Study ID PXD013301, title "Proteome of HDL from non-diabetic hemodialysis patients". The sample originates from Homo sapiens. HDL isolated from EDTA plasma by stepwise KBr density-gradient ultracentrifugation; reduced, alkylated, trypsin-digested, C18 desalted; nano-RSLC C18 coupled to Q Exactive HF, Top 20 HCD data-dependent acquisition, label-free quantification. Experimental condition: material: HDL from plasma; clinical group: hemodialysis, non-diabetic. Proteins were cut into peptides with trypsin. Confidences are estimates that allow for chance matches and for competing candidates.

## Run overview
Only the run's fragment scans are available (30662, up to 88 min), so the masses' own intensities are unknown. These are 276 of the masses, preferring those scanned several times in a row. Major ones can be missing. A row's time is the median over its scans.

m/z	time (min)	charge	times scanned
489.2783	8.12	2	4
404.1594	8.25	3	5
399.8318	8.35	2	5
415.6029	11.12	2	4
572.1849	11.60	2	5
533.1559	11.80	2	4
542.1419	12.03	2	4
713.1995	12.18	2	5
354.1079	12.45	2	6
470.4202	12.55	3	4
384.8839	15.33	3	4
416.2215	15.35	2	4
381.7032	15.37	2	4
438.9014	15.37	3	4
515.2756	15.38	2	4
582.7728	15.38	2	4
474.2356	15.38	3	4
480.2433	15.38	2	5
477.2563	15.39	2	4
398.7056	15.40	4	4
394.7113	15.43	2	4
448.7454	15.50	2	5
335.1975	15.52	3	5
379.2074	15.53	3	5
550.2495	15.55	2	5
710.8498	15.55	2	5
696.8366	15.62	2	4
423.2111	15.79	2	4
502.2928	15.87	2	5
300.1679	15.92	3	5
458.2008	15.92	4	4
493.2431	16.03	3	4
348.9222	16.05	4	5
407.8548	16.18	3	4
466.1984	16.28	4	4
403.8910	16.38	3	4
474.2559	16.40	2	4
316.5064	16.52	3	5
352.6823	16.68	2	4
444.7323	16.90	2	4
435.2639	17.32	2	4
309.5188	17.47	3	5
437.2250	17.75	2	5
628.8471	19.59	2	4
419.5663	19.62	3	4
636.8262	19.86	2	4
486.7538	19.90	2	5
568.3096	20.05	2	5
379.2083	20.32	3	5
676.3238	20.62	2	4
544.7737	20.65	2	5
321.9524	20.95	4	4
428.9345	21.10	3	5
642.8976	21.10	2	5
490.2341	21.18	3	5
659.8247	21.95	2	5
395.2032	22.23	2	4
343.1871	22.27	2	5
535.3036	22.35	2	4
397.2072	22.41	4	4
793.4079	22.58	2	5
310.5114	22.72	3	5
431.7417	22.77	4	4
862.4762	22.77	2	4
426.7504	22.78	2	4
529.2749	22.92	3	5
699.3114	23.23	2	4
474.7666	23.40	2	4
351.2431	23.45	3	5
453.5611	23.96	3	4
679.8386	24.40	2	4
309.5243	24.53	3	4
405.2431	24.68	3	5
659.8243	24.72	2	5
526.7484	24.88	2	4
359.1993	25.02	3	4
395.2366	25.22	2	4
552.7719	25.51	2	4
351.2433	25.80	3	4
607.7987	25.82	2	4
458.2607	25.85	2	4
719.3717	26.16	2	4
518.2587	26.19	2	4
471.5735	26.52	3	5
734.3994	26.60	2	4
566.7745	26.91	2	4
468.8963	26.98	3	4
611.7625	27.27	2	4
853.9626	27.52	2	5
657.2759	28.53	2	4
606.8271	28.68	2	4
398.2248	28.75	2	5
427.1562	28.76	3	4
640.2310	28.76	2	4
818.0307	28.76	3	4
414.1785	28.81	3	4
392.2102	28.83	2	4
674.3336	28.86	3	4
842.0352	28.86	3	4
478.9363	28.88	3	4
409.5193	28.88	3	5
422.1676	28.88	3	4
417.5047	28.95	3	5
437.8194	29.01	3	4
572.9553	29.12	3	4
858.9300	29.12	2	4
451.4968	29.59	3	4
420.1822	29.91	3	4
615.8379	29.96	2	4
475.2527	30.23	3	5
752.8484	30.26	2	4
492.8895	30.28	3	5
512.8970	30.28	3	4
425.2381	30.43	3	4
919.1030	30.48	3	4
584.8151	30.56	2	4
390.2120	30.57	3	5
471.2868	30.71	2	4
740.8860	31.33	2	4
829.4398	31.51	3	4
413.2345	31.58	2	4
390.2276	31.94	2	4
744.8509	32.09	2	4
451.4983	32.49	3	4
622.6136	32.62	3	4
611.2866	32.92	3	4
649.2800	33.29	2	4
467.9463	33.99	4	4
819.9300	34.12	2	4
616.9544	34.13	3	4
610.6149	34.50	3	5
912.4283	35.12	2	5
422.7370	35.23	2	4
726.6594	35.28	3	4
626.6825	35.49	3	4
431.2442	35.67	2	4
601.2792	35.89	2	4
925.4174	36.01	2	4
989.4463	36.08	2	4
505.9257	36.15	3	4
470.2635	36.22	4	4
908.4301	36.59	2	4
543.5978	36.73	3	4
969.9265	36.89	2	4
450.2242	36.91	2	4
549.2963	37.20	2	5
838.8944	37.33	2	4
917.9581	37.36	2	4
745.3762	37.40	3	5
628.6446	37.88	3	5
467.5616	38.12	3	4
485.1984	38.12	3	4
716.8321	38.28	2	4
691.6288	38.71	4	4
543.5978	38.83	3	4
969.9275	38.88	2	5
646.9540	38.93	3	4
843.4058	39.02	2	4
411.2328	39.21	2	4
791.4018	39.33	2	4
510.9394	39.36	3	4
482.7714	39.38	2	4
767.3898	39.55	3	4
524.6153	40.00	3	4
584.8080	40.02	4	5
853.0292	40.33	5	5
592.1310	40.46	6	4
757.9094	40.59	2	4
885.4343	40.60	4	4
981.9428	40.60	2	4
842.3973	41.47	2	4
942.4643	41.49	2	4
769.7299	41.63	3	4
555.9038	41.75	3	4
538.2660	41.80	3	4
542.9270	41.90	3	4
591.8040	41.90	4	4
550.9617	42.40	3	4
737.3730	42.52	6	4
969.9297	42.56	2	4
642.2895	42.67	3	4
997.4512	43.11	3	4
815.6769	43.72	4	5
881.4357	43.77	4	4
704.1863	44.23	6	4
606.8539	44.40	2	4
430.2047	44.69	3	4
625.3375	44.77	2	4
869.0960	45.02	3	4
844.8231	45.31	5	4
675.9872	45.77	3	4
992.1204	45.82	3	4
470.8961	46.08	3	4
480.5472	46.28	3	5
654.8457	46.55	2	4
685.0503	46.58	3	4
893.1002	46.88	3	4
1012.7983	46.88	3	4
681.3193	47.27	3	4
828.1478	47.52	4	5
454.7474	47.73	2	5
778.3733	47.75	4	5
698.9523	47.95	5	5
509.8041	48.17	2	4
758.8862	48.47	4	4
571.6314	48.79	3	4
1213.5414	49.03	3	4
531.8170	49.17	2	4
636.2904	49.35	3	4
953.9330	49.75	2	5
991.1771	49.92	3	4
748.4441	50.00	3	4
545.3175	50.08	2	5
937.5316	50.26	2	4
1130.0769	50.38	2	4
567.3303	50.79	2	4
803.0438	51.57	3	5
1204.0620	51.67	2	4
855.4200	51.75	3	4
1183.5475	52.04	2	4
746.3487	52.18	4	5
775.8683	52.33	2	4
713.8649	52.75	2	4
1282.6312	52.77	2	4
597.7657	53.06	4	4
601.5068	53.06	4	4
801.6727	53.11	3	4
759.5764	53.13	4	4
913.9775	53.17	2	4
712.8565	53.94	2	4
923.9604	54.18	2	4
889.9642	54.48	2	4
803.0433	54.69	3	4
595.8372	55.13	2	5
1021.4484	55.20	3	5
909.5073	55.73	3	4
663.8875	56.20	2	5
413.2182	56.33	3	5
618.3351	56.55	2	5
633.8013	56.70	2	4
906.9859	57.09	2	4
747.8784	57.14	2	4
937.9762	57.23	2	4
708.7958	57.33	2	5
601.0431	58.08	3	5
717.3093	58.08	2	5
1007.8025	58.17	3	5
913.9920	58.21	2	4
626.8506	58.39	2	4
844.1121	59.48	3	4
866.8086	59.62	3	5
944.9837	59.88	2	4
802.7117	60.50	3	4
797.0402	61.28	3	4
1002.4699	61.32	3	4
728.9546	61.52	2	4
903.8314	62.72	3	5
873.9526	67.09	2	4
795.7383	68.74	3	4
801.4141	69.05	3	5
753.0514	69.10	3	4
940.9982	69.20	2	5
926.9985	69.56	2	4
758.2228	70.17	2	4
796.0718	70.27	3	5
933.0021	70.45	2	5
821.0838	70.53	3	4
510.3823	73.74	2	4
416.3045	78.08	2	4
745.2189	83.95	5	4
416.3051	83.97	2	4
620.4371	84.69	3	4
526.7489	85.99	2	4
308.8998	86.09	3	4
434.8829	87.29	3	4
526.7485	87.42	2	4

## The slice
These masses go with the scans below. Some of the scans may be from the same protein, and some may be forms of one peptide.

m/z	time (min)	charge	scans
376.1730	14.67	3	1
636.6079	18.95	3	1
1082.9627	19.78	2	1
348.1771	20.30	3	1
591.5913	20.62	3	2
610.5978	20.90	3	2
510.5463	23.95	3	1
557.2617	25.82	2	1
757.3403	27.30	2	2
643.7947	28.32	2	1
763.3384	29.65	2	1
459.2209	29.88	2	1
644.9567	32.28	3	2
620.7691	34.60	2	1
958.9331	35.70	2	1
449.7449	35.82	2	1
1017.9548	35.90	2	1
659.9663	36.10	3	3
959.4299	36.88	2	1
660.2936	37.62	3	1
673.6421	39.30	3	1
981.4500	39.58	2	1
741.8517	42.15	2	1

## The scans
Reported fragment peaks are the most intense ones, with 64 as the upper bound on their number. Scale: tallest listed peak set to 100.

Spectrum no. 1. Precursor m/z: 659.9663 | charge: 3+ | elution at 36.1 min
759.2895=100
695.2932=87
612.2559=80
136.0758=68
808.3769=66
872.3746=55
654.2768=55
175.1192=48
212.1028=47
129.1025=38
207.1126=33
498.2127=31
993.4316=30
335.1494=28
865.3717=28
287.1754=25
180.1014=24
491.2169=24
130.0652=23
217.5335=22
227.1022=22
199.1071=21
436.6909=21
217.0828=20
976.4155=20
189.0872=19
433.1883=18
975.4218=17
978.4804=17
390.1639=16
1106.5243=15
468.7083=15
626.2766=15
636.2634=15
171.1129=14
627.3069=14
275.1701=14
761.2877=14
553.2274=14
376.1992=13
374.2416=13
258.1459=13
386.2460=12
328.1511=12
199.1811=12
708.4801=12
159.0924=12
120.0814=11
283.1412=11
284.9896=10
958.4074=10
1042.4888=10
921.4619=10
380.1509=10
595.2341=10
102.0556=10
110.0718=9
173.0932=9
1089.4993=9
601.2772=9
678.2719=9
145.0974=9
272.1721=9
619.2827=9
Peaks accounted for:
y1 +R	175.1192
y2 +C[Carbamidomethyl]	335.1494
y3 +Y	498.2127
y4 +N	612.2559
y5 +M[Oxidation]	759.2895
y5²⁺	380.1509
y6 +I	872.3746
y6²⁺	436.6909
y8 +GL	1042.4888
b2 +TP	199.1071
b3 +E	328.1511
b4 +Y	491.2169
b5 +Y	654.2768
b7 +PN	865.3717
b9 +AG	993.4316
b10 +L	1106.5243
y4-NH3	595.2341
y5-CH4SO	695.2932
y6-CH4SO	808.3769
y7-CH4SO	921.4619
y8-CH4SO	978.4804
b5-H2O	636.2634
b9-H2O	975.4218
a2	171.1129
internal PN	212.1028
internal PE	227.1022
internal PNA	283.1412
internal PEY	390.1639
internal PEYY	553.2274
Imm-E	102.0556
Imm-Y	136.0758
Assignment: TPEYYPNAGLIM[Oxidation]NYC[Carbamidomethyl]R
Conf.: confident
From: Apolipoprotein(a) (LPA, P08519)

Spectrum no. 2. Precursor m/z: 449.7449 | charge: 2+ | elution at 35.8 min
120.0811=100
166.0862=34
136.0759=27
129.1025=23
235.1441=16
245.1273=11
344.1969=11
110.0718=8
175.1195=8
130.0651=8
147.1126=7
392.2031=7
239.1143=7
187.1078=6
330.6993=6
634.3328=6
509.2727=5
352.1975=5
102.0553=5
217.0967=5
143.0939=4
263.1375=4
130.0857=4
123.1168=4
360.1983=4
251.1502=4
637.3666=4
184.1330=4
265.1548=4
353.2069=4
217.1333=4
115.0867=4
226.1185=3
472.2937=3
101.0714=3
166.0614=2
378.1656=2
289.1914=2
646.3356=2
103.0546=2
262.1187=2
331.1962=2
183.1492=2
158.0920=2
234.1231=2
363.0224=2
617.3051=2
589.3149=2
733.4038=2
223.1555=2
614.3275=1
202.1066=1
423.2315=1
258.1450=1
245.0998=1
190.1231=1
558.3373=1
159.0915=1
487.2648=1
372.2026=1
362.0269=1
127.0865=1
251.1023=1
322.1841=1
Peaks accounted for:
y1 +F	166.0862
y2 +V	265.1548
y4 +PF	509.2727
y5 +K	637.3666
b2 +FN	262.1187
b4 +KP	487.2648
b5 +F	634.3328
b6 +V	733.4038
b3-H2O	372.2026
b5-NH3	617.3051
a2	234.1231
internal PFV	344.1969
internal KPFV	472.2937
Imm-F	120.0811
Assignment: FNKPFVF
Conf.: probable
From: Alpha-1-antitrypsin (SERPINA1, P01009)

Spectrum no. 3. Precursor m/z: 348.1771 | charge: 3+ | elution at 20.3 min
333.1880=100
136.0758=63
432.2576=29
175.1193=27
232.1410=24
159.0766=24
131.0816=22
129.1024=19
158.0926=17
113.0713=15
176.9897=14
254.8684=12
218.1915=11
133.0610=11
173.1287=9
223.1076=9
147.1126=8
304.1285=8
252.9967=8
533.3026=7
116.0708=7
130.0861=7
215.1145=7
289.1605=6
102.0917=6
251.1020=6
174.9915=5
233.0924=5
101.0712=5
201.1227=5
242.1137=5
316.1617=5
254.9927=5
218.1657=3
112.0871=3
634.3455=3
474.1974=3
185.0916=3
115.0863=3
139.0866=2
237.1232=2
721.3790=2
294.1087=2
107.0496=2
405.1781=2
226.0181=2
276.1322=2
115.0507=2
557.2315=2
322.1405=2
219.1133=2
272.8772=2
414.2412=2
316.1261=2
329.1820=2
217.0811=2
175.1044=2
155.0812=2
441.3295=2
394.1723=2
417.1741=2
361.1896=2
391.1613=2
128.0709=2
Peaks accounted for:
y1 +R	175.1193
y2 +G	232.1410
y3 +T	333.1880
y4 +V	432.2576
y5 +T	533.3026
y6 +T	634.3455
y7 +S	721.3790
y7²⁺	361.1896
b2 +GT	159.0766
b3 +Y	322.1405
y1-NH3	158.0926
y2-NH3	215.1145
y3-NH3	316.1617
y4-H2O	414.2412
b3-H2O	304.1285
b4-H2O	391.1613
a2	131.0816
internal TV-CO	173.1287
internal TV	201.1227
internal YS-CO	223.1076
internal YS-H2O	233.0924
internal YS	251.1020
Imm-R-NH3	112.0871
Imm-Y	136.0758
Assignment: GTYSTTVTGR
Conf.: confident
From: Apolipoprotein(a) (LPA, P08519)

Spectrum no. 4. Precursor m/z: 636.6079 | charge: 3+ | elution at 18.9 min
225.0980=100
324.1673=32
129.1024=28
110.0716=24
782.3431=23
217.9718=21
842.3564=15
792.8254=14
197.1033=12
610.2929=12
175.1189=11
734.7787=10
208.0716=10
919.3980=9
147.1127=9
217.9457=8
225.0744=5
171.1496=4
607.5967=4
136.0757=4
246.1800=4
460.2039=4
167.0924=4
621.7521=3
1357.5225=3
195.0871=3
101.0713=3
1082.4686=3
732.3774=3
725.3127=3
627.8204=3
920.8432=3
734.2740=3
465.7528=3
Peaks accounted for:
y1 +R	175.1189
y5	610.2929
y6 +D	725.3127
y7 +G	782.3431
y8 +H	919.3980
y8²⁺	460.2039
y9 +Y	1082.4686
y10²⁺ +C[Carbamidomethyl]	621.7521
y11 +D	1357.5225
y13²⁺ +VQ	792.8254
y14²⁺ +V	842.3564
y15³⁺ +H	607.5967
b2 +SH	225.0980
b3 +V	324.1673
y12-NH3²⁺	734.7787
a2	197.1033
internal HG-CO	167.0924
internal HG	195.0871
Imm-Q	101.0713
Imm-H	110.0716
Imm-Y	136.0757
Assignment: SHVVQDC[Carbamidomethyl]YHGDGQSYR
Conf.: confident
From: Apolipoprotein(a) (LPA, P08519)

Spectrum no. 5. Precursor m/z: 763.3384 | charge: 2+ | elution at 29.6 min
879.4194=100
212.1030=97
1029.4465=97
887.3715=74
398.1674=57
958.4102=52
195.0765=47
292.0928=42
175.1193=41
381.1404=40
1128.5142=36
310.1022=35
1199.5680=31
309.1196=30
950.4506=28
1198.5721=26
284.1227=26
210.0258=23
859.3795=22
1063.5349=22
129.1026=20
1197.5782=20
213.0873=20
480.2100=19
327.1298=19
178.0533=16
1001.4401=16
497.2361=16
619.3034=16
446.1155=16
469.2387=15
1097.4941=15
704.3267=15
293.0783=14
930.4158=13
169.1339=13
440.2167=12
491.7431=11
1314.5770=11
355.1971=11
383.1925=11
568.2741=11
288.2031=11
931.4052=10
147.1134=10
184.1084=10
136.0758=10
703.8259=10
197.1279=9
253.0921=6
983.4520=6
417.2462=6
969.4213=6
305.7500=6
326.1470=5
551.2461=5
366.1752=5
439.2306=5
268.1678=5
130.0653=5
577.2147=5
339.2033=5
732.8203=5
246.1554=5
Peaks accounted for:
y1 +R	175.1193
y6	887.3715
y7 +A	958.4102
y8 +A	1029.4465
y9 +V	1128.5142
y11 +DA	1314.5770
b2 +NP	212.1030
b3 +D	327.1298
b4 +A	398.1674
b5 +V	497.2361
b6 +A	568.2741
b2-NH3	195.0765
b3-H2O	309.1196
b3-NH3	310.1022
b4-NH3	381.1404
b5-NH3	480.2100
b6-NH3	551.2461
a2	184.1084
a5	469.2387
internal PD	213.0873
internal PDA	284.1227
internal VAAP	339.2033
internal PDAV	383.1925
Imm-Y	136.0758
Assignment: NPDAVAAPYC[Carbamidomethyl]YT[Formyl]R
Conf.: possible
From: Apolipoprotein(a) (LPA, P08519), if the peptide is right

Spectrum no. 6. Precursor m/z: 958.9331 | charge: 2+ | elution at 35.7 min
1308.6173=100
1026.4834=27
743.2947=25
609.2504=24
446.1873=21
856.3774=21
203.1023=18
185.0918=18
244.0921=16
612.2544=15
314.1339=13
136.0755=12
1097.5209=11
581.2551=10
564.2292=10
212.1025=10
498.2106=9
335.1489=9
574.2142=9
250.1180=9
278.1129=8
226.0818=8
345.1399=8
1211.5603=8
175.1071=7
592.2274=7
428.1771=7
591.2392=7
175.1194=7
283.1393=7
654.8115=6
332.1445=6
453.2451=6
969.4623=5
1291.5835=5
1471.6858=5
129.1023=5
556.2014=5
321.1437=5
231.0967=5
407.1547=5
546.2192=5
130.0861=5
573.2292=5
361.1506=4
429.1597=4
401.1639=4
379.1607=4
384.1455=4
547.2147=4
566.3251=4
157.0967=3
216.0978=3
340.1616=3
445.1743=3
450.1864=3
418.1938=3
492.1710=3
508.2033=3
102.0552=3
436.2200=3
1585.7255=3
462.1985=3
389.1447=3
Peaks accounted for:
y1 +R	175.1194
y2 +C[Carbamidomethyl]	335.1489
y3 +Y	498.2106
y4 +N	612.2544
y5 +M	743.2947
y6 +I	856.3774
y7 +L	969.4623
y8 +G	1026.4834
y9 +A	1097.5209
y10 +N	1211.5603
y11 +P	1308.6173
y11²⁺	654.8115
y12 +Y	1471.6858
y13 +N	1585.7255
b2 +TT	203.1023
b3 +E	332.1445
b4 +N	446.1873
b5 +Y	609.2504
y11-NH3	1291.5835
b2-H2O	185.0918
b3-H2O	314.1339
b4-H2O	428.1771
b4-NH3	429.1597
b5-H2O	591.2392
b5-NH3	592.2274
a2	175.1071
a4	418.1938
a5	581.2551
internal PN	212.1025
internal EN-CO	216.0978
internal EN-H2O	226.0818
internal TE	231.0967
internal EN	244.0921
internal NY-CO	250.1180
internal NY	278.1129
internal PNA	283.1393
internal PNAG	340.1616
internal TEN	345.1399
internal ENY-H2O	389.1447
internal ENY	407.1547
internal PNAGL	453.2451
internal TENY	508.2033
internal PNAGLI	566.3251
Imm-E	102.0552
Imm-Y	136.0755
Assignment: TTENYPNAGLIMNYC[Carbamidomethyl]R
Conf.: confident
From: Apolipoprotein(a) (LPA, P08519)

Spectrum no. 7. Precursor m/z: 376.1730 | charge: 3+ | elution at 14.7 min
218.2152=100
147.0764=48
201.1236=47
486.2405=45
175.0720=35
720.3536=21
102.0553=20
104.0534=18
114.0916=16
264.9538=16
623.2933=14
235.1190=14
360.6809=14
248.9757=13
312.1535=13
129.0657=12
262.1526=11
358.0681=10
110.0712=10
Peaks accounted for:
y2 +SR	262.1526
y4 +SH	486.2405
y5 +H	623.2933
y5²⁺	312.1535
y6 +P	720.3536
y6²⁺	360.6809
b2 +SS	175.0720
a2	147.0764
internal PH	235.1190
Imm-M	104.0534
Imm-H	110.0712
Assignment: SSMTPHSHSR
Conf.: confident
From: Apolipoprotein(a) (LPA, P08519)

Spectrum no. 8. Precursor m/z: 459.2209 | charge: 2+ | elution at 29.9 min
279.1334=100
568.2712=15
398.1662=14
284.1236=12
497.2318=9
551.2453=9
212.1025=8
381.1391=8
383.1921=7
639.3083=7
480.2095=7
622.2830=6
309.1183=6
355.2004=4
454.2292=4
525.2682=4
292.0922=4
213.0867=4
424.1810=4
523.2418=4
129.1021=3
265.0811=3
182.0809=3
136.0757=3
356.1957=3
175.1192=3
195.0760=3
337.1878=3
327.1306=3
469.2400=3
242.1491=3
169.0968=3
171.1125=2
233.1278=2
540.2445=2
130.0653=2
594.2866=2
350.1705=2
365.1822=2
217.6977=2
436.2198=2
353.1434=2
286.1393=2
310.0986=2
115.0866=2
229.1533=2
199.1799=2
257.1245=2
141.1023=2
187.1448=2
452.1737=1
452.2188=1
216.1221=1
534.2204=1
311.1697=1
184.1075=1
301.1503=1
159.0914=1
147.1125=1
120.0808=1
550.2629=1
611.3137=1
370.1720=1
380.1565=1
Peaks accounted for:
y1 +Y	182.0809
y2 +P	279.1334
y3 +A	350.1705
b2 +NP	212.1025
b3 +D	327.1306
b4 +A	398.1662
b5 +V	497.2318
b6 +A	568.2712
b7 +A	639.3083
b2-NH3	195.0760
b3-H2O	309.1183
b4-H2O	380.1565
b4-NH3	381.1391
b5-NH3	480.2095
b6-H2O	550.2629
b6-NH3	551.2453
b7-NH3	622.2830
a2	184.1075
a4	370.1720
a5	469.2400
a7	611.3137
internal AP-CO	141.1023
internal AP	169.0968
internal AV	171.1125
internal PD	213.0867
internal AVA	242.1491
internal PDA	284.1236
internal DAV	286.1393
internal PDAV	383.1921
internal PDAVA	454.2292
internal PDAVAA	525.2682
Imm-Y	136.0757
Assignment: NPDAVAAPY
Conf.: confident
From: Apolipoprotein(a) (LPA, P08519)

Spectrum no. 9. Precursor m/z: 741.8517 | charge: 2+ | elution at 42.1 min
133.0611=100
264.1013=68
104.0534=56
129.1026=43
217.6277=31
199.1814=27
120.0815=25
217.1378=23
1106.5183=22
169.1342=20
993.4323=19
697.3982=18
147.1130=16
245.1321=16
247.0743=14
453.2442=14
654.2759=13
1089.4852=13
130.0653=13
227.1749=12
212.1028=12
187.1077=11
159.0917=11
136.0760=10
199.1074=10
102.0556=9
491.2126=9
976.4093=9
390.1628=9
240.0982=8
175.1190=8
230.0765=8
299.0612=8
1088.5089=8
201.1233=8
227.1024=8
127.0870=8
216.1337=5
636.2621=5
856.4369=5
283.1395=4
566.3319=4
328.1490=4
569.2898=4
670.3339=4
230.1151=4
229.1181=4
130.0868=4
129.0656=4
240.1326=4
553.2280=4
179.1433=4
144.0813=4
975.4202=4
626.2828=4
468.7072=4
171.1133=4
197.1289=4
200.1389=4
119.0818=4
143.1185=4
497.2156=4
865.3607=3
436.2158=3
Against scan 1, this peptide measures about 495.19 Da lighter. The peaks in common include scan 1's b2, b3, b4, b5, b7, b9 and b10. Moved by the same mass: that scan's y5 to 264.1013 (y2 here).
Peaks accounted for:
y1 +N	133.0611
y2 +M	264.1013
b2 +TP	199.1074
b3 +E	328.1490
b4 +Y	491.2126
b5 +Y	654.2759
b7 +PN	865.3607
b9 +AG	993.4323
b10 +L	1106.5183
y2-NH3	247.0743
b5-H2O	636.2621
b9-H2O	975.4202
b9-NH3	976.4093
b10-H2O	1088.5089
b10-NH3	1089.4852
a2	171.1133
a5	626.2828
internal AG	129.0656
internal LI-CO	199.1814
internal PN	212.1028
internal IM-CO	217.1378
internal PE	227.1024
internal LI	227.1749
internal IM	245.1321
internal PNA	283.1395
internal PEY	390.1628
internal PNAGL	453.2442
internal PEYY	553.2280
internal PNAGLI	566.3319
Imm-E	102.0556
Imm-M	104.0534
Imm-Y	136.0760
Assignment: TPEYYPNAGLIMN
Conf.: confident
From: Apolipoprotein(a) (LPA, P08519)

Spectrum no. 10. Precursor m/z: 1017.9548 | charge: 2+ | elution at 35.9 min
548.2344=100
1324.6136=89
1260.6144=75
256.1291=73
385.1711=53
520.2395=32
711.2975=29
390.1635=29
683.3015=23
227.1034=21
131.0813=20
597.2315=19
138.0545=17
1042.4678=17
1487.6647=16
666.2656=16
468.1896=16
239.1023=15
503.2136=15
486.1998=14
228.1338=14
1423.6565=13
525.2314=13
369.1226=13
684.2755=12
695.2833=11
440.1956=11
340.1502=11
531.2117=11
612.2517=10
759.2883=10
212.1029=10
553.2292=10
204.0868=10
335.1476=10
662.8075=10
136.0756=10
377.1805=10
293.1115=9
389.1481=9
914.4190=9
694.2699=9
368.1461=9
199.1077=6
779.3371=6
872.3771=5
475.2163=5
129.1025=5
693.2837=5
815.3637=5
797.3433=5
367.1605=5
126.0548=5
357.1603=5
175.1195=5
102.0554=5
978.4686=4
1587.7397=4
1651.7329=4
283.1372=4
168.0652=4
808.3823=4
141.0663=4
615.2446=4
Peaks accounted for:
y1 +R	175.1195
y2 +C[Carbamidomethyl]	335.1476
y4 +NY	612.2517
y5 +M[Oxidation]	759.2883
y6 +I	872.3771
y8 +GL	1042.4678
y11 +PNA	1324.6136
y11²⁺	662.8075
y12 +Y	1487.6647
b2 +[Carbamidomethyl]-TP	256.1291
b3 +E	385.1711
b4 +Y	548.2344
b5 +Y	711.2975
b12	1423.6565
y11-CH4SO	1260.6144
b3-H2O	367.1605
b5-H2O	693.2837
a1	131.0813
a2	228.1338
a4	520.2395
a5	683.3015
internal PE-CO	199.1077
internal PN	212.1029
internal PE	227.1034
internal PNA	283.1372
internal EY	293.1115
internal PEY	390.1635
internal PEYY	553.2292
Imm-E	102.0554
Imm-Y	136.0756
Assignment: [Carbamidomethyl]-TPEYYPNAGLIM[Oxidation]NYC[Carbamidomethyl]R
Conf.: possible
Next best: TPE[Carbamidomethyl]YYPNAGLIM[Oxidation]NYC[Carbamidomethyl]R (unlikely)
From: Apolipoprotein(a) (LPA, P08519), if the peptide is right

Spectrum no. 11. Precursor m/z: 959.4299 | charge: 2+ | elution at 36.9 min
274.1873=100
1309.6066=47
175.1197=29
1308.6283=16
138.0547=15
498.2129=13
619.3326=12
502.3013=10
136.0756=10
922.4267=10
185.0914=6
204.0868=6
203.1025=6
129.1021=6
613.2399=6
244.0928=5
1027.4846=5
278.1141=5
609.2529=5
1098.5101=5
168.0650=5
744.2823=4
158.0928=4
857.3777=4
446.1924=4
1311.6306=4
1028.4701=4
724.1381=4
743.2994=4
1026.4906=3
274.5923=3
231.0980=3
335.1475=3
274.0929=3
Against scan 6, the neutral mass is about 0.99 Da heavier. The peaks in common include that scan's b2, b4, b5, y1, y2 and y3. Shifted by that mass: scan 6's y4 to 613.2399, y5 to 744.2823, y6 to 857.3777, y8 to 1027.4846, y9 to 1098.5101.
Peaks accounted for:
y1 +R	175.1197
y2 +C[Carbamidomethyl]	335.1475
y3 +Y	498.2129
y4 +N[Deamidated]	613.2399
y5 +M	744.2823
y6 +I	857.3777
y8 +GL	1027.4846
y9 +A	1098.5101
y11 +PN	1309.6066
b2 +TT	203.1025
b4 +EN	446.1924
b5 +Y	609.2529
y1-NH3	158.0928
b2-H2O	185.0914
internal TE	231.0980
internal EN	244.0928
internal NY	278.1141
Imm-Y	136.0756
Assignment: TTENYPNAGLIMN[Deamidated]YC[Carbamidomethyl]R
Conf.: confident
From: Apolipoprotein(a) (LPA, P08519)

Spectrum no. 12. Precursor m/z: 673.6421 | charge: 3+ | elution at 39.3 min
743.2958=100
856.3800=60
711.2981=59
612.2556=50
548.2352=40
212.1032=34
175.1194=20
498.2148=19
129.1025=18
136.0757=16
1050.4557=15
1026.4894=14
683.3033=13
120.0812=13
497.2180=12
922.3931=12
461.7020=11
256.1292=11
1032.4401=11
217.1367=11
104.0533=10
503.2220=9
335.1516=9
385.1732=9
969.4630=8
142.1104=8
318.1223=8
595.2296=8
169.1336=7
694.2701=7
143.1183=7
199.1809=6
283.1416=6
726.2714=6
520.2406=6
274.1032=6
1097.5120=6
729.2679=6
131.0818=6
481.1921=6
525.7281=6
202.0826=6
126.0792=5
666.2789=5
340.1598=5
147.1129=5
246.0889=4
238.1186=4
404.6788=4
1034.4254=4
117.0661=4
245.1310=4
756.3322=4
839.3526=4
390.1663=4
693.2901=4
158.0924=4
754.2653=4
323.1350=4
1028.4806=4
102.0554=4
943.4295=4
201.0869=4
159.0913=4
Compared with scan 1, the neutral mass is about 41.03 Da heavier. The peaks in common include scan 1's y1, y2, y3 and y4.
Peaks accounted for:
y1 +R	175.1194
y2 +C[Carbamidomethyl]	335.1516
y3 +Y	498.2148
y4 +N	612.2556
y5 +M	743.2958
y6 +I	856.3800
y7 +L	969.4630
y8 +G	1026.4894
y9 +A	1097.5120
b2 +[Carbamidomethyl]-TP	256.1292
b3 +E	385.1732
b4 +Y	548.2352
b5 +Y	711.2981
b7 +PN	922.3931
b9 +AG	1050.4557
y1-NH3	158.0924
y2-NH3	318.1223
y3-NH3	481.1921
y4-NH3	595.2296
y5-NH3	726.2714
y6-NH3	839.3526
b2-H2O	238.1186
b5-H2O	693.2901
b9-H2O	1032.4401
a1	131.0818
a4	520.2406
a5	683.3033
internal PN	212.1032
internal IM-CO	217.1367
internal IM	245.1310
internal MN	246.0889
internal PNA	283.1416
internal PNAG	340.1598
internal PEY	390.1663
Imm-E	102.0554
Imm-M	104.0533
Imm-Y	136.0757
Assignment: [Carbamidomethyl]-TPEYYPNAGLIMNYC[Carbamidomethyl]R
Conf.: likely
From: Apolipoprotein(a) (LPA, P08519), if the peptide is right

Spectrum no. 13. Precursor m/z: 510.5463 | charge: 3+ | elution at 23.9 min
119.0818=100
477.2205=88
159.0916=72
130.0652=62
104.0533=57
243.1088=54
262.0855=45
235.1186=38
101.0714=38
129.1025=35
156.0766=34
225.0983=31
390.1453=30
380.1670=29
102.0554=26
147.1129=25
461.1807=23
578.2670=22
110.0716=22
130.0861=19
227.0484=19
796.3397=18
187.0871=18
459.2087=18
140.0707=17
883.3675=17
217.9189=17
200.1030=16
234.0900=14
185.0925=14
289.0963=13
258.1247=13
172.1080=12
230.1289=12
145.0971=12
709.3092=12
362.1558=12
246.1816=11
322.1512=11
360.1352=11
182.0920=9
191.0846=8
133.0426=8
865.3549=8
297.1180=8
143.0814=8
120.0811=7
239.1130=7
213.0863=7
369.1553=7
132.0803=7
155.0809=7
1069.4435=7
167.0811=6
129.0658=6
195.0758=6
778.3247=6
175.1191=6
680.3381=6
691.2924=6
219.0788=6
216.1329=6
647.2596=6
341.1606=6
Peaks accounted for:
y1 +H	156.0766
y2 +S	243.1088
y3 +H	380.1670
y4 +P	477.2205
y4²⁺	239.1130
y5 +T	578.2670
y6 +M	709.3092
y7 +S	796.3397
y8 +S	883.3675
y9 +W	1069.4435
b2 +TC[Carbamidomethyl]	262.0855
b3 +Q	390.1453
b4 +A	461.1807
b5 +W	647.2596
y2-H2O	225.0983
y3-H2O	362.1558
y4-H2O	459.2087
y6-H2O	691.2924
y7-H2O	778.3247
y8-H2O	865.3549
a2	234.0900
internal QA-CO	172.1080
internal SM-CO	191.0846
internal QA	200.1030
internal SM	219.0788
internal AW-CO	230.1289
internal PH	235.1186
internal AW	258.1247
internal C[Carbamidomethyl]Q	289.0963
internal PHS	322.1512
internal C[Carbamidomethyl]QA	360.1352
Imm-Q	101.0714
Imm-M	104.0533
Imm-H	110.0716
Imm-C(cam)	133.0426
Imm-W	159.0916
Assignment: TC[Carbamidomethyl]QAWSSMTPHSH
Conf.: confident
From: Apolipoprotein(a) (LPA, P08519)

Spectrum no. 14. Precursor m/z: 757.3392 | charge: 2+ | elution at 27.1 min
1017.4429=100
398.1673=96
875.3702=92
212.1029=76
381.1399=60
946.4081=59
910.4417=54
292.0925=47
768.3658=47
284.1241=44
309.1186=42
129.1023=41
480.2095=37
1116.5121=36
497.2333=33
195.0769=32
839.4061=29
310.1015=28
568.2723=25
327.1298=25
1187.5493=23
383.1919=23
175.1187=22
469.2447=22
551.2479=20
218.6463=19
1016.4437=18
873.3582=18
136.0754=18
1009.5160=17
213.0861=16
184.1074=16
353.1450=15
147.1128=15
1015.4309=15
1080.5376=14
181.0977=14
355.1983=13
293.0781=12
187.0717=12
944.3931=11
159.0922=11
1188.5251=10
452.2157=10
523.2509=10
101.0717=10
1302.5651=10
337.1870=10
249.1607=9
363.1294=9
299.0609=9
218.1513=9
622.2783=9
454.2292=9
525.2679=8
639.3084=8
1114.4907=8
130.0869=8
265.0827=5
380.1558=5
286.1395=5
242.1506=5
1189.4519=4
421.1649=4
Compared with scan 8, this peptide measures about 596.24 Da heavier. Shared peaks include that scan's b2, b3, b4, b5, b6 and b7. Shifted by that mass: scan 8's y2 to 875.3702 (y6 here), y3 to 946.4081 (y7 here).
Peaks accounted for:
y1 +R	175.1187
y6	875.3702
y7 +A	946.4081
y8 +A	1017.4429
y9 +V	1116.5121
y10 +A	1187.5493
y11 +D	1302.5651
b2 +NP	212.1029
b3 +D	327.1298
b4 +A	398.1673
b5 +V	497.2333
b6 +A	568.2723
b7 +A	639.3084
b2-NH3	195.0769
b3-H2O	309.1186
b3-NH3	310.1015
b4-H2O	380.1558
b4-NH3	381.1399
b5-NH3	480.2095
b6-NH3	551.2479
b7-NH3	622.2783
a2	184.1074
internal DA	187.0717
internal PD	213.0861
internal AVA	242.1506
internal PDA	284.1241
internal DAV	286.1395
internal VAAP[Oxidation]	355.1983
internal PDAV	383.1919
internal PDAVA	454.2292
internal PDAVAA	525.2679
Imm-Y	136.0754
Assignment: NPDAVAAP[Oxidation]YC[Carbamidomethyl]YTR
Conf.: likely
From: Apolipoprotein(a) (LPA, P08519), if the peptide is right

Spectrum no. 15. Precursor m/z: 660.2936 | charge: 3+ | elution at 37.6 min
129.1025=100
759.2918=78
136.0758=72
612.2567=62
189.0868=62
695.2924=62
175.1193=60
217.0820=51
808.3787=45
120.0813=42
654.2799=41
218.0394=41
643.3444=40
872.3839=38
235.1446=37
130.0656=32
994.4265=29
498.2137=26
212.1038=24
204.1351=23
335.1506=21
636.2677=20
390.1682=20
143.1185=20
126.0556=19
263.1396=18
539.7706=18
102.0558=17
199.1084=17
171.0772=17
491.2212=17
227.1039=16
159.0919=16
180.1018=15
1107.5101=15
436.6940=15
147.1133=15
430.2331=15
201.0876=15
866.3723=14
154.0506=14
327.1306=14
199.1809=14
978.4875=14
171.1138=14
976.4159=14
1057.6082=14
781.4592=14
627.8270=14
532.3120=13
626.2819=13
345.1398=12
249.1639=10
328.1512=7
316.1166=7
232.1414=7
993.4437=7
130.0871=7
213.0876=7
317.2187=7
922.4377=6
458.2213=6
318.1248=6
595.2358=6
Against scan 1, the neutral mass is about 0.98 Da heavier. Shared peaks include scan 1's b5, y1, y2, y3, y4, y5, y6 and y6²⁺. Moved by the same mass: that scan's b7 to 866.3723, b9 to 994.4265, b10 to 1107.5101.
Peaks accounted for:
y1 +R	175.1193
y2 +C[Carbamidomethyl]	335.1506
y3 +Y	498.2137
y4 +N	612.2567
y5 +M[Oxidation]	759.2918
y6 +I	872.3839
y6²⁺	436.6940
b2 +TP	199.1084
b3 +E	328.1512
b4 +Y	491.2212
b5 +Y	654.2799
b7 +PN[Deamidated]	866.3723
b9 +AG	994.4265
b10 +L	1107.5101
y2-NH3	318.1248
y4-NH3	595.2358
y5-CH4SO	695.2924
y6-CH4SO	808.3787
y8-CH4SO	978.4875
b5-H2O	636.2677
b9-H2O	976.4159
a2	171.1138
a5	626.2819
internal PEY	390.1682
Imm-E	102.0558
Imm-Y	136.0758
Assignment: TPEYYPN[Deamidated]AGLIM[Oxidation]NYC[Carbamidomethyl]R
Conf.: probable
From: Apolipoprotein(a) (LPA, P08519)

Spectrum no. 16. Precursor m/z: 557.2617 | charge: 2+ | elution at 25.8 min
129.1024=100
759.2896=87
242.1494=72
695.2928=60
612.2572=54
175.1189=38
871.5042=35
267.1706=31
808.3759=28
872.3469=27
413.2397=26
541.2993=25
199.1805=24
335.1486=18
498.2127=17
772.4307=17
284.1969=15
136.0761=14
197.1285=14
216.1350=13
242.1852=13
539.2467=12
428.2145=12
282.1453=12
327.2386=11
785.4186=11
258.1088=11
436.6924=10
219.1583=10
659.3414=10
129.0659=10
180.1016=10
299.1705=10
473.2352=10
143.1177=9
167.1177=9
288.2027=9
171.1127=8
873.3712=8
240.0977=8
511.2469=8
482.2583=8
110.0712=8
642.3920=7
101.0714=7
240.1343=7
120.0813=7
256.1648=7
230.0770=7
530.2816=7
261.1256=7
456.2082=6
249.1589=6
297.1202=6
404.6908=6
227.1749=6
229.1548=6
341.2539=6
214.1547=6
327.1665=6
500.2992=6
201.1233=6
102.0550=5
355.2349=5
Against scan 1, the neutral mass is about 864.37 Da lighter. The peaks in common include scan 1's y1, y2, y3, y4, y5 and y6²⁺. Moved by the same mass: scan 1's b9 to 129.0659 (b2 here), b10 to 242.1494 (b3 here).
Peaks accounted for:
y1 +R	175.1189
y2 +C[Carbamidomethyl]	335.1486
y3 +Y	498.2127
y4 +N	612.2572
y5 +M[Oxidation]	759.2896
y6²⁺ +I	436.6924
b2 +AG	129.0659
b3 +L	242.1494
b4 +I	355.2349
y5-CH4SO	695.2928
y6-CH4SO	808.3759
y6-CH4SO²⁺	404.6908
a2	101.0714
a3	214.1547
a4	327.2386
internal GLI	284.1969
Imm-Y	136.0761
Assignment: AGLIM[Oxidation]NYC[Carbamidomethyl]R
Conf.: confident
From: Apolipoprotein(a) (LPA, P08519)

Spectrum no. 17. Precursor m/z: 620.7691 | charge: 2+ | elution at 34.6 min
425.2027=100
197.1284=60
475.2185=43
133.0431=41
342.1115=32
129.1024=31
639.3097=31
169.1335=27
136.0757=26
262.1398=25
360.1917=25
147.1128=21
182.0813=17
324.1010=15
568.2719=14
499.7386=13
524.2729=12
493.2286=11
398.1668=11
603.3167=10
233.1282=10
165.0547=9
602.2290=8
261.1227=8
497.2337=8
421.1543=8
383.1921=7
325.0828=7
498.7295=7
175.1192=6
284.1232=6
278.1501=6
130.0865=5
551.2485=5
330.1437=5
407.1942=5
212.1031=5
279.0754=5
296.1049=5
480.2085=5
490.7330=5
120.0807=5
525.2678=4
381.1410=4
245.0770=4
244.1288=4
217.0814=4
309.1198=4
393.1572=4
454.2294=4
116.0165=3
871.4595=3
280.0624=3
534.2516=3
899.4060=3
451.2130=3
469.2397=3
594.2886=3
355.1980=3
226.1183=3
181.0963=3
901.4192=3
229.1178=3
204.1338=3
Relative to scan 8, the neutral mass is about 323.10 Da heavier. Shared peaks include that scan's b2, b4, b5, b6, b7 and y1. Shifted by that mass: scan 8's y2 to 602.2290 (y4 here).
Peaks accounted for:
y1 +Y	182.0813
y2 +C[Carbamidomethyl]	342.1115
y4 +PY	602.2290
b2 +NP	212.1031
b4 +DA	398.1668
b5 +V	497.2337
b6 +A	568.2719
b7 +A	639.3097
y2-H2O	324.1010
b3-H2O	309.1198
b4-NH3	381.1410
b5-NH3	480.2085
b6-NH3	551.2485
a5	469.2397
internal PDA	284.1232
internal PDAV	383.1921
internal PYC[Carbamidomethyl]	421.1543
internal PDAVA	454.2294
internal PDAVAA	525.2678
Imm-C(cam)	133.0431
Imm-Y	136.0757
Assignment: NPDAVAAPYC[Carbamidomethyl]Y
Conf.: confident
From: Apolipoprotein(a) (LPA, P08519)

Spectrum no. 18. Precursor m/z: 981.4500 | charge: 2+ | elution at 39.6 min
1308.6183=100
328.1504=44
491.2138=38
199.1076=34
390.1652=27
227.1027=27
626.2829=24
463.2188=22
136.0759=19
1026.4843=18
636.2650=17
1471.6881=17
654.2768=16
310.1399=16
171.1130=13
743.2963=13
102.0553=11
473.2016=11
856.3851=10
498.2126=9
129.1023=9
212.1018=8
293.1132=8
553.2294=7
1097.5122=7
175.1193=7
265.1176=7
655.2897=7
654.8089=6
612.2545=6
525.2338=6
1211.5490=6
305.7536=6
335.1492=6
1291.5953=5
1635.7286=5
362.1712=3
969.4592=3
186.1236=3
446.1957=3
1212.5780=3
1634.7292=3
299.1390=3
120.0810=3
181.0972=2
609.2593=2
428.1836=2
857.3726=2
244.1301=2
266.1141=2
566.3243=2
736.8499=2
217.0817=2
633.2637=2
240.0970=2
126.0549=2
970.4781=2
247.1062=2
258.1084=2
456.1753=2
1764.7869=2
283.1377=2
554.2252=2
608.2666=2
Compared with scan 1, this peptide measures about 15.99 Da lighter. Recurring here: scan 1's b2, b3, b4, b5, y1, y2, y3 and y4. Shifted by that mass: scan 1's y5 to 743.2963, y6 to 856.3851, y8 to 1026.4843.
Peaks accounted for:
y1 +R	175.1193
y2 +C[Carbamidomethyl]	335.1492
y3 +Y	498.2126
y4 +N	612.2545
y5 +M	743.2963
y6 +I	856.3851
y7 +L	969.4592
y8 +G	1026.4843
y9 +A	1097.5122
y11 +PN	1308.6183
y11²⁺	654.8089
y12 +Y	1471.6881
b2 +TP	199.1076
b3 +E	328.1504
b4 +Y	491.2138
b5 +Y	654.2768
y11-NH3	1291.5953
b2-H2O	181.0972
b3-H2O	310.1399
b4-H2O	473.2016
b5-H2O	636.2650
a2	171.1130
a4	463.2188
a5	626.2829
internal PN	212.1018
internal PE	227.1027
internal EY-CO	265.1176
internal PNA	283.1377
internal EY	293.1132
internal PEY	390.1652
internal EYY	456.1753
internal PEYY	553.2294
Imm-E	102.0553
Imm-Y	136.0759
Assignment: TPEYYPNAGLIMNYC[Carbamidomethyl]R
Conf.: confident
From: Apolipoprotein(a) (LPA, P08519)

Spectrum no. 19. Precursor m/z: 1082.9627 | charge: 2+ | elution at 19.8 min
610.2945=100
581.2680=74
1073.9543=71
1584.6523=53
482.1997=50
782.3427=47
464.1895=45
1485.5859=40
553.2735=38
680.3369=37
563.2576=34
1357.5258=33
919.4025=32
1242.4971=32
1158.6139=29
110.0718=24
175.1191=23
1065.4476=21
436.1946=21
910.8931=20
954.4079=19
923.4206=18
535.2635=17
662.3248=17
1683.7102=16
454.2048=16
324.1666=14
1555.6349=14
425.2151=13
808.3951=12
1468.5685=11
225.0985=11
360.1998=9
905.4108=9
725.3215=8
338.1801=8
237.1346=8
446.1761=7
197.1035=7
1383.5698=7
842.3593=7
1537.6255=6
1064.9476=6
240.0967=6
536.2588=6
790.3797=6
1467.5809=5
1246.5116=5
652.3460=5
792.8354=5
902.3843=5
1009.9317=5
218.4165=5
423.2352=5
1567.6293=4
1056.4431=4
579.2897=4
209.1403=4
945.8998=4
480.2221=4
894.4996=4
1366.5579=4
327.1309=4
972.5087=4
Against scan 4, this peptide measures about 257.11 Da heavier. Shared peaks include scan 4's y1, y5, y6, y7, y8, y11, y13²⁺ and y14²⁺. Shifted by that mass: that scan's b2 to 482.1997 (b4 here), b3 to 581.2680 (b5 here).
Peaks accounted for:
y1 +R	175.1191
y2 +Y	338.1801
y3 +S	425.2151
y4 +Q	553.2735
y5 +G	610.2945
y6 +D	725.3215
y7 +G	782.3427
y8 +H	919.4025
y10 +C[Carbamidomethyl]Y	1242.4971
y11 +D	1357.5258
y12 +Q	1485.5859
y13 +V	1584.6523
y13²⁺	792.8354
y14 +V	1683.7102
y14²⁺	842.3593
y15²⁺ +H	910.8931
y16²⁺ +S	954.4079
b4	482.1997
b5 +V	581.2680
b6 +V	680.3369
b7 +Q	808.3951
b8 +D	923.4206
b10 +C[Carbamidomethyl]Y	1246.5116
b11 +H	1383.5698
b13 +GD	1555.6349
y4-H2O	535.2635
y8-NH3	902.3843
y12-H2O	1467.5809
y12-NH3	1468.5685
y13-NH3	1567.6293
y16-NH3²⁺	945.8998
y17-NH3²⁺	1009.9317
b2-H2O	240.0967
b3-H2O	327.1309
b4-H2O	464.1895
b5-H2O	563.2576
b6-H2O	662.3248
b7-H2O	790.3797
b8-H2O	905.4108
b9-H2O	1065.4476
b11-NH3	1366.5579
b13-H2O	1537.6255
a4	454.2048
a6	652.3460
precursor-H2O²⁺	1073.9543
internal SH-CO	197.1035
internal HV-CO	209.1403
internal SH	225.0985
internal HV	237.1346
internal SHV	324.1666
internal SHVV	423.2352
Imm-H	110.0718
Assignment: EQSHVVQDC[Carbamidomethyl]YHGDGQSYR
Conf.: confident
From: Apolipoprotein(a) (LPA, P08519)

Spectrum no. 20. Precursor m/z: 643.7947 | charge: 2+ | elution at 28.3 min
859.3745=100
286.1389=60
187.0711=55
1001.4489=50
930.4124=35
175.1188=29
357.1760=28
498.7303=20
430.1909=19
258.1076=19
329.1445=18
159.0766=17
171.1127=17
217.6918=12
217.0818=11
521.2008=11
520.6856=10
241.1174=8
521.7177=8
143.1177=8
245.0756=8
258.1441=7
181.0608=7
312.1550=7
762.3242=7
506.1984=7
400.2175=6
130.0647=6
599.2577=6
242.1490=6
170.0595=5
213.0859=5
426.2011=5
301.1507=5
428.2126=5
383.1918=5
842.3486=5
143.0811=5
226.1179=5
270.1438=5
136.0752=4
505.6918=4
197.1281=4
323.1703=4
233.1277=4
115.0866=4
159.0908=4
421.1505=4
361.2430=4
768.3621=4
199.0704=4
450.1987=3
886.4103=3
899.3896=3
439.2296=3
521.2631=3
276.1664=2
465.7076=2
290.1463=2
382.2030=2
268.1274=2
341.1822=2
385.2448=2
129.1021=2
Peaks accounted for:
y1 +R	175.1188
y2 +T	276.1664
y3 +Y	439.2296
y4 +C[Carbamidomethyl]	599.2577
y5 +Y	762.3242
y6 +P	859.3745
y6²⁺	430.1909
y7 +A	930.4124
y7²⁺	465.7076
y8 +A	1001.4489
b2 +DA	187.0711
b3 +V	286.1389
b4 +A	357.1760
b5 +A	428.2126
y6-NH3	842.3486
b3-H2O	268.1274
a2	159.0766
a3	258.1441
a5	400.2175
internal AA-CO	115.0866
internal AA	143.0811
internal AV-CO	143.1177
internal AV	171.1127
internal AVA	242.1490
internal PYC[Carbamidomethyl]	421.1505
Imm-Y	136.0752
Assignment: DAVAAPYC[Carbamidomethyl]YTR
Conf.: confident
From: Apolipoprotein(a) (LPA, P08519)

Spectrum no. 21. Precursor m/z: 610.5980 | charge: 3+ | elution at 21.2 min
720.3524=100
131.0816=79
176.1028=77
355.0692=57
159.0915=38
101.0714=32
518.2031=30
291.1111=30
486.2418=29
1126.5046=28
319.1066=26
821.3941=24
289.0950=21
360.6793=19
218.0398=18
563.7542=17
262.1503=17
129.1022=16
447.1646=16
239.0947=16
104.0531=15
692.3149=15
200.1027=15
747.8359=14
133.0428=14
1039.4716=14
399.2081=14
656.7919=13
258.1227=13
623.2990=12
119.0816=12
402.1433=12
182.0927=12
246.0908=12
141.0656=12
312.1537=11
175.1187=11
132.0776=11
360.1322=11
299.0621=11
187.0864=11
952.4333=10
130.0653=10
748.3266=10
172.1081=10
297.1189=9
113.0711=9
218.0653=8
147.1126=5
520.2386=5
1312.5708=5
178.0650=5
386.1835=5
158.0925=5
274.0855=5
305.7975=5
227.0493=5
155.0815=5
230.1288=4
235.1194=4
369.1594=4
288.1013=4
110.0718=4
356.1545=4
Relative to scan 7, the neutral mass is about 703.27 Da heavier. The peaks in common include that scan's y2, y4, y5, y5²⁺, y6 and y6²⁺.
Peaks accounted for:
y1 +R	175.1187
y2 +S	262.1503
y3 +H	399.2081
y4 +S	486.2418
y5 +H	623.2990
y5²⁺	312.1537
y6 +P	720.3524
y6²⁺	360.6793
y7 +T	821.3941
y8 +M	952.4333
y9 +S	1039.4716
y9²⁺	520.2386
y10 +S	1126.5046
y10²⁺	563.7542
y11 +W	1312.5708
y11²⁺	656.7919
y12²⁺ +A	692.3149
b2 +[Carbamidomethyl]-TC[Carbamidomethyl]	319.1066
b3 +Q	447.1646
b4 +A	518.2031
y1-NH3	158.0925
y13-NH3²⁺	747.8359
a1	131.0816
a2	291.1111
internal QA-CO	172.1081
internal QA	200.1027
internal AW-CO	230.1288
internal PH	235.1194
internal AW	258.1227
internal C[Carbamidomethyl]Q	289.0950
internal C[Carbamidomethyl]QA	360.1322
internal QAW	386.1835
Imm-Q	101.0714
Imm-M	104.0531
Imm-H	110.0718
Imm-C(cam)	133.0428
Imm-W	159.0915
Assignment: [Carbamidomethyl]-TC[Carbamidomethyl]QAWSSMTPHSHSR
Conf.: probable
From: Apolipoprotein(a) (LPA, P08519)

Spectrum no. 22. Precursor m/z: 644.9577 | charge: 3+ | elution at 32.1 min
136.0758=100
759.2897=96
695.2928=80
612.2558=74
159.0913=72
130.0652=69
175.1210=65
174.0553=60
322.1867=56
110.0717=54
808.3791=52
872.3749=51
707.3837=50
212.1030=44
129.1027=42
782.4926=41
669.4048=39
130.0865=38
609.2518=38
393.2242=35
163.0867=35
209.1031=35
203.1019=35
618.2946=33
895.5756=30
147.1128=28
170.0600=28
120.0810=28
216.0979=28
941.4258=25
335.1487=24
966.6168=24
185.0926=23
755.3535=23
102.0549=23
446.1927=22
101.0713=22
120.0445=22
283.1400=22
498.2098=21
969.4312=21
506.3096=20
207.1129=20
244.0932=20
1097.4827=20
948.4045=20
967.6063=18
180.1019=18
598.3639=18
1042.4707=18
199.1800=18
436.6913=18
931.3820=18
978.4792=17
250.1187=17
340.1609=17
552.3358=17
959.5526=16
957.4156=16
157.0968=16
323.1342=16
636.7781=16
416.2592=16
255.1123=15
Relative to scan 6, the neutral mass is about 16.00 Da heavier. The peaks in common include that scan's b2, b4, b5, y1, y2, y3 and y4. Shifted by that mass: that scan's y5 to 759.2897, y6 to 872.3749, y8 to 1042.4707.
Peaks accounted for:
y1 +R	175.1210
y2 +C[Carbamidomethyl]	335.1487
y3 +Y	498.2098
y4 +N	612.2558
y5 +M[Oxidation]	759.2897
y6 +I	872.3749
y6²⁺	436.6913
y8 +GL	1042.4707
b2 +TT	203.1019
b4 +EN	446.1927
b5 +Y	609.2518
b9	948.4045
y5-CH4SO	695.2928
y6-CH4SO	808.3791
y8-CH4SO	978.4792
b2-H2O	185.0926
b9-NH3	931.3820
internal PNA	283.1400
internal PNAG	340.1609
Imm-E	102.0549
Imm-Y	136.0758
Assignment: TTENYPNAGLIM[Oxidation]NYC[Carbamidomethyl]R
Conf.: confident
From: Apolipoprotein(a) (LPA, P08519)

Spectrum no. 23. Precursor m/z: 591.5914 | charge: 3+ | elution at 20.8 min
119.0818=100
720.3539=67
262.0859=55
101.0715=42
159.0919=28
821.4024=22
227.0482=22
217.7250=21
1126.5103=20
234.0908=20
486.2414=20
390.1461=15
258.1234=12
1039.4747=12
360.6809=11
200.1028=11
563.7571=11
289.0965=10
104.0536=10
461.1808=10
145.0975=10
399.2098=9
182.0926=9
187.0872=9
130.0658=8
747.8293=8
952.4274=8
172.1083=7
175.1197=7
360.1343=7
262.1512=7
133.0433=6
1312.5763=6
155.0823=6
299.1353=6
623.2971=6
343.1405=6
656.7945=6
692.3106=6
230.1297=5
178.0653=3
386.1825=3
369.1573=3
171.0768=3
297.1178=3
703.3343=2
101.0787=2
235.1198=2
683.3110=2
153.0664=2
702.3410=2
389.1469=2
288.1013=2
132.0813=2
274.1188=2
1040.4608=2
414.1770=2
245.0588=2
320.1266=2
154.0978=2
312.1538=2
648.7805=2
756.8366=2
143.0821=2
Relative to scan 21, the neutral mass is about 57.02 Da lighter. The peaks in common include that scan's y6²⁺, y7, y9, y10, y10²⁺, y11, y11²⁺ and y12²⁺. Shifted by that mass: that scan's b2 to 262.0859, b3 to 390.1461, b4 to 461.1808.
Peaks accounted for:
y1 +R	175.1197
y2 +S	262.1512
y3 +H	399.2098
y4 +S	486.2414
y5 +H	623.2971
y5²⁺	312.1538
y6 +P	720.3539
y6²⁺	360.6809
y7 +T	821.4024
y9 +SM	1039.4747
y10 +S	1126.5103
y10²⁺	563.7571
y11 +W	1312.5763
y11²⁺	656.7945
y12²⁺ +A	692.3106
b2 +TC[Carbamidomethyl]	262.0859
b3 +Q	390.1461
b4 +A	461.1808
y6-H2O	702.3410
y6-NH3	703.3343
y12-H2O²⁺	683.3110
y13-NH3²⁺	747.8293
a2	234.0908
internal QA-CO	172.1083
internal QA	200.1028
internal AW-CO	230.1297
internal PH	235.1198
internal AW	258.1234
internal WS	274.1188
internal C[Carbamidomethyl]Q	289.0965
internal SMT	320.1266
internal C[Carbamidomethyl]QA	360.1343
internal QAW	386.1825
Imm-Q	101.0715
Imm-M	104.0536
Imm-C(cam)	133.0433
Imm-W	159.0919
Assignment: TC[Carbamidomethyl]QAWSSMTPHSHSR
Conf.: confident
From: Apolipoprotein(a) (LPA, P08519)

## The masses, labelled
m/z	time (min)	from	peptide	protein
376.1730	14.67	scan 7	SSMTPHSHSR	LPA
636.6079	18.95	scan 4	SHVVQDC[Carbamidomethyl]YHGDGQSYR	LPA
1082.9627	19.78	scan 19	EQSHVVQDC[Carbamidomethyl]YHGDGQSYR	LPA
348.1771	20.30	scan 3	GTYSTTVTGR	LPA
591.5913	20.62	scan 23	TC[Carbamidomethyl]QAWSSMTPHSHSR	LPA
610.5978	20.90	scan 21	[Carbamidomethyl]-TC[Carbamidomethyl]QAWSSMTPHSHSR	LPA
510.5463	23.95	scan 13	TC[Carbamidomethyl]QAWSSMTPHSH	LPA
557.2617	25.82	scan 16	AGLIM[Oxidation]NYC[Carbamidomethyl]R	LPA
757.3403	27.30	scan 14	NPDAVAAP[Oxidation]YC[Carbamidomethyl]YTR (uncertain)	LPA, if the peptide is right
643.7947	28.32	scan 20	DAVAAPYC[Carbamidomethyl]YTR	LPA
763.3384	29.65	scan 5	NPDAVAAPYC[Carbamidomethyl]YT[Formyl]R (uncertain)	LPA, if the peptide is right
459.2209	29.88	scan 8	NPDAVAAPY	LPA
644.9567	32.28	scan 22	TTENYPNAGLIM[Oxidation]NYC[Carbamidomethyl]R	LPA
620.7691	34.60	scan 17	NPDAVAAPYC[Carbamidomethyl]Y	LPA
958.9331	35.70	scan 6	TTENYPNAGLIMNYC[Carbamidomethyl]R	LPA
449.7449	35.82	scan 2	FNKPFVF	SERPINA1
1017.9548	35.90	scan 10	[Carbamidomethyl]-TPEYYPNAGLIM[Oxidation]NYC[Carbamidomethyl]R (only a guess)	LPA, if the peptide is right
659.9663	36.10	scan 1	TPEYYPNAGLIM[Oxidation]NYC[Carbamidomethyl]R	LPA
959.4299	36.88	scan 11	TTENYPNAGLIMN[Deamidated]YC[Carbamidomethyl]R	LPA
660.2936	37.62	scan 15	TPEYYPN[Deamidated]AGLIM[Oxidation]NYC[Carbamidomethyl]R	LPA
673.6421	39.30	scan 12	[Carbamidomethyl]-TPEYYPNAGLIMNYC[Carbamidomethyl]R (uncertain)	LPA, if the peptide is right
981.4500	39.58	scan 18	TPEYYPNAGLIMNYC[Carbamidomethyl]R	LPA
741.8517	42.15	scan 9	TPEYYPNAGLIMN	LPA

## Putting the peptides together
- Scans 1, 3, 4, 6, 7, 8, 9, 11, 13, 15, 16, 17, 18, 19, 20, 21, 22 and 23: 13 peptides of Apolipoprotein(a) (LPA, P08519). These scans cover residues 20-47, 63-91 and 162-192 of its 2040 residues. Scans 5, 10, 12 and 14 may belong here too.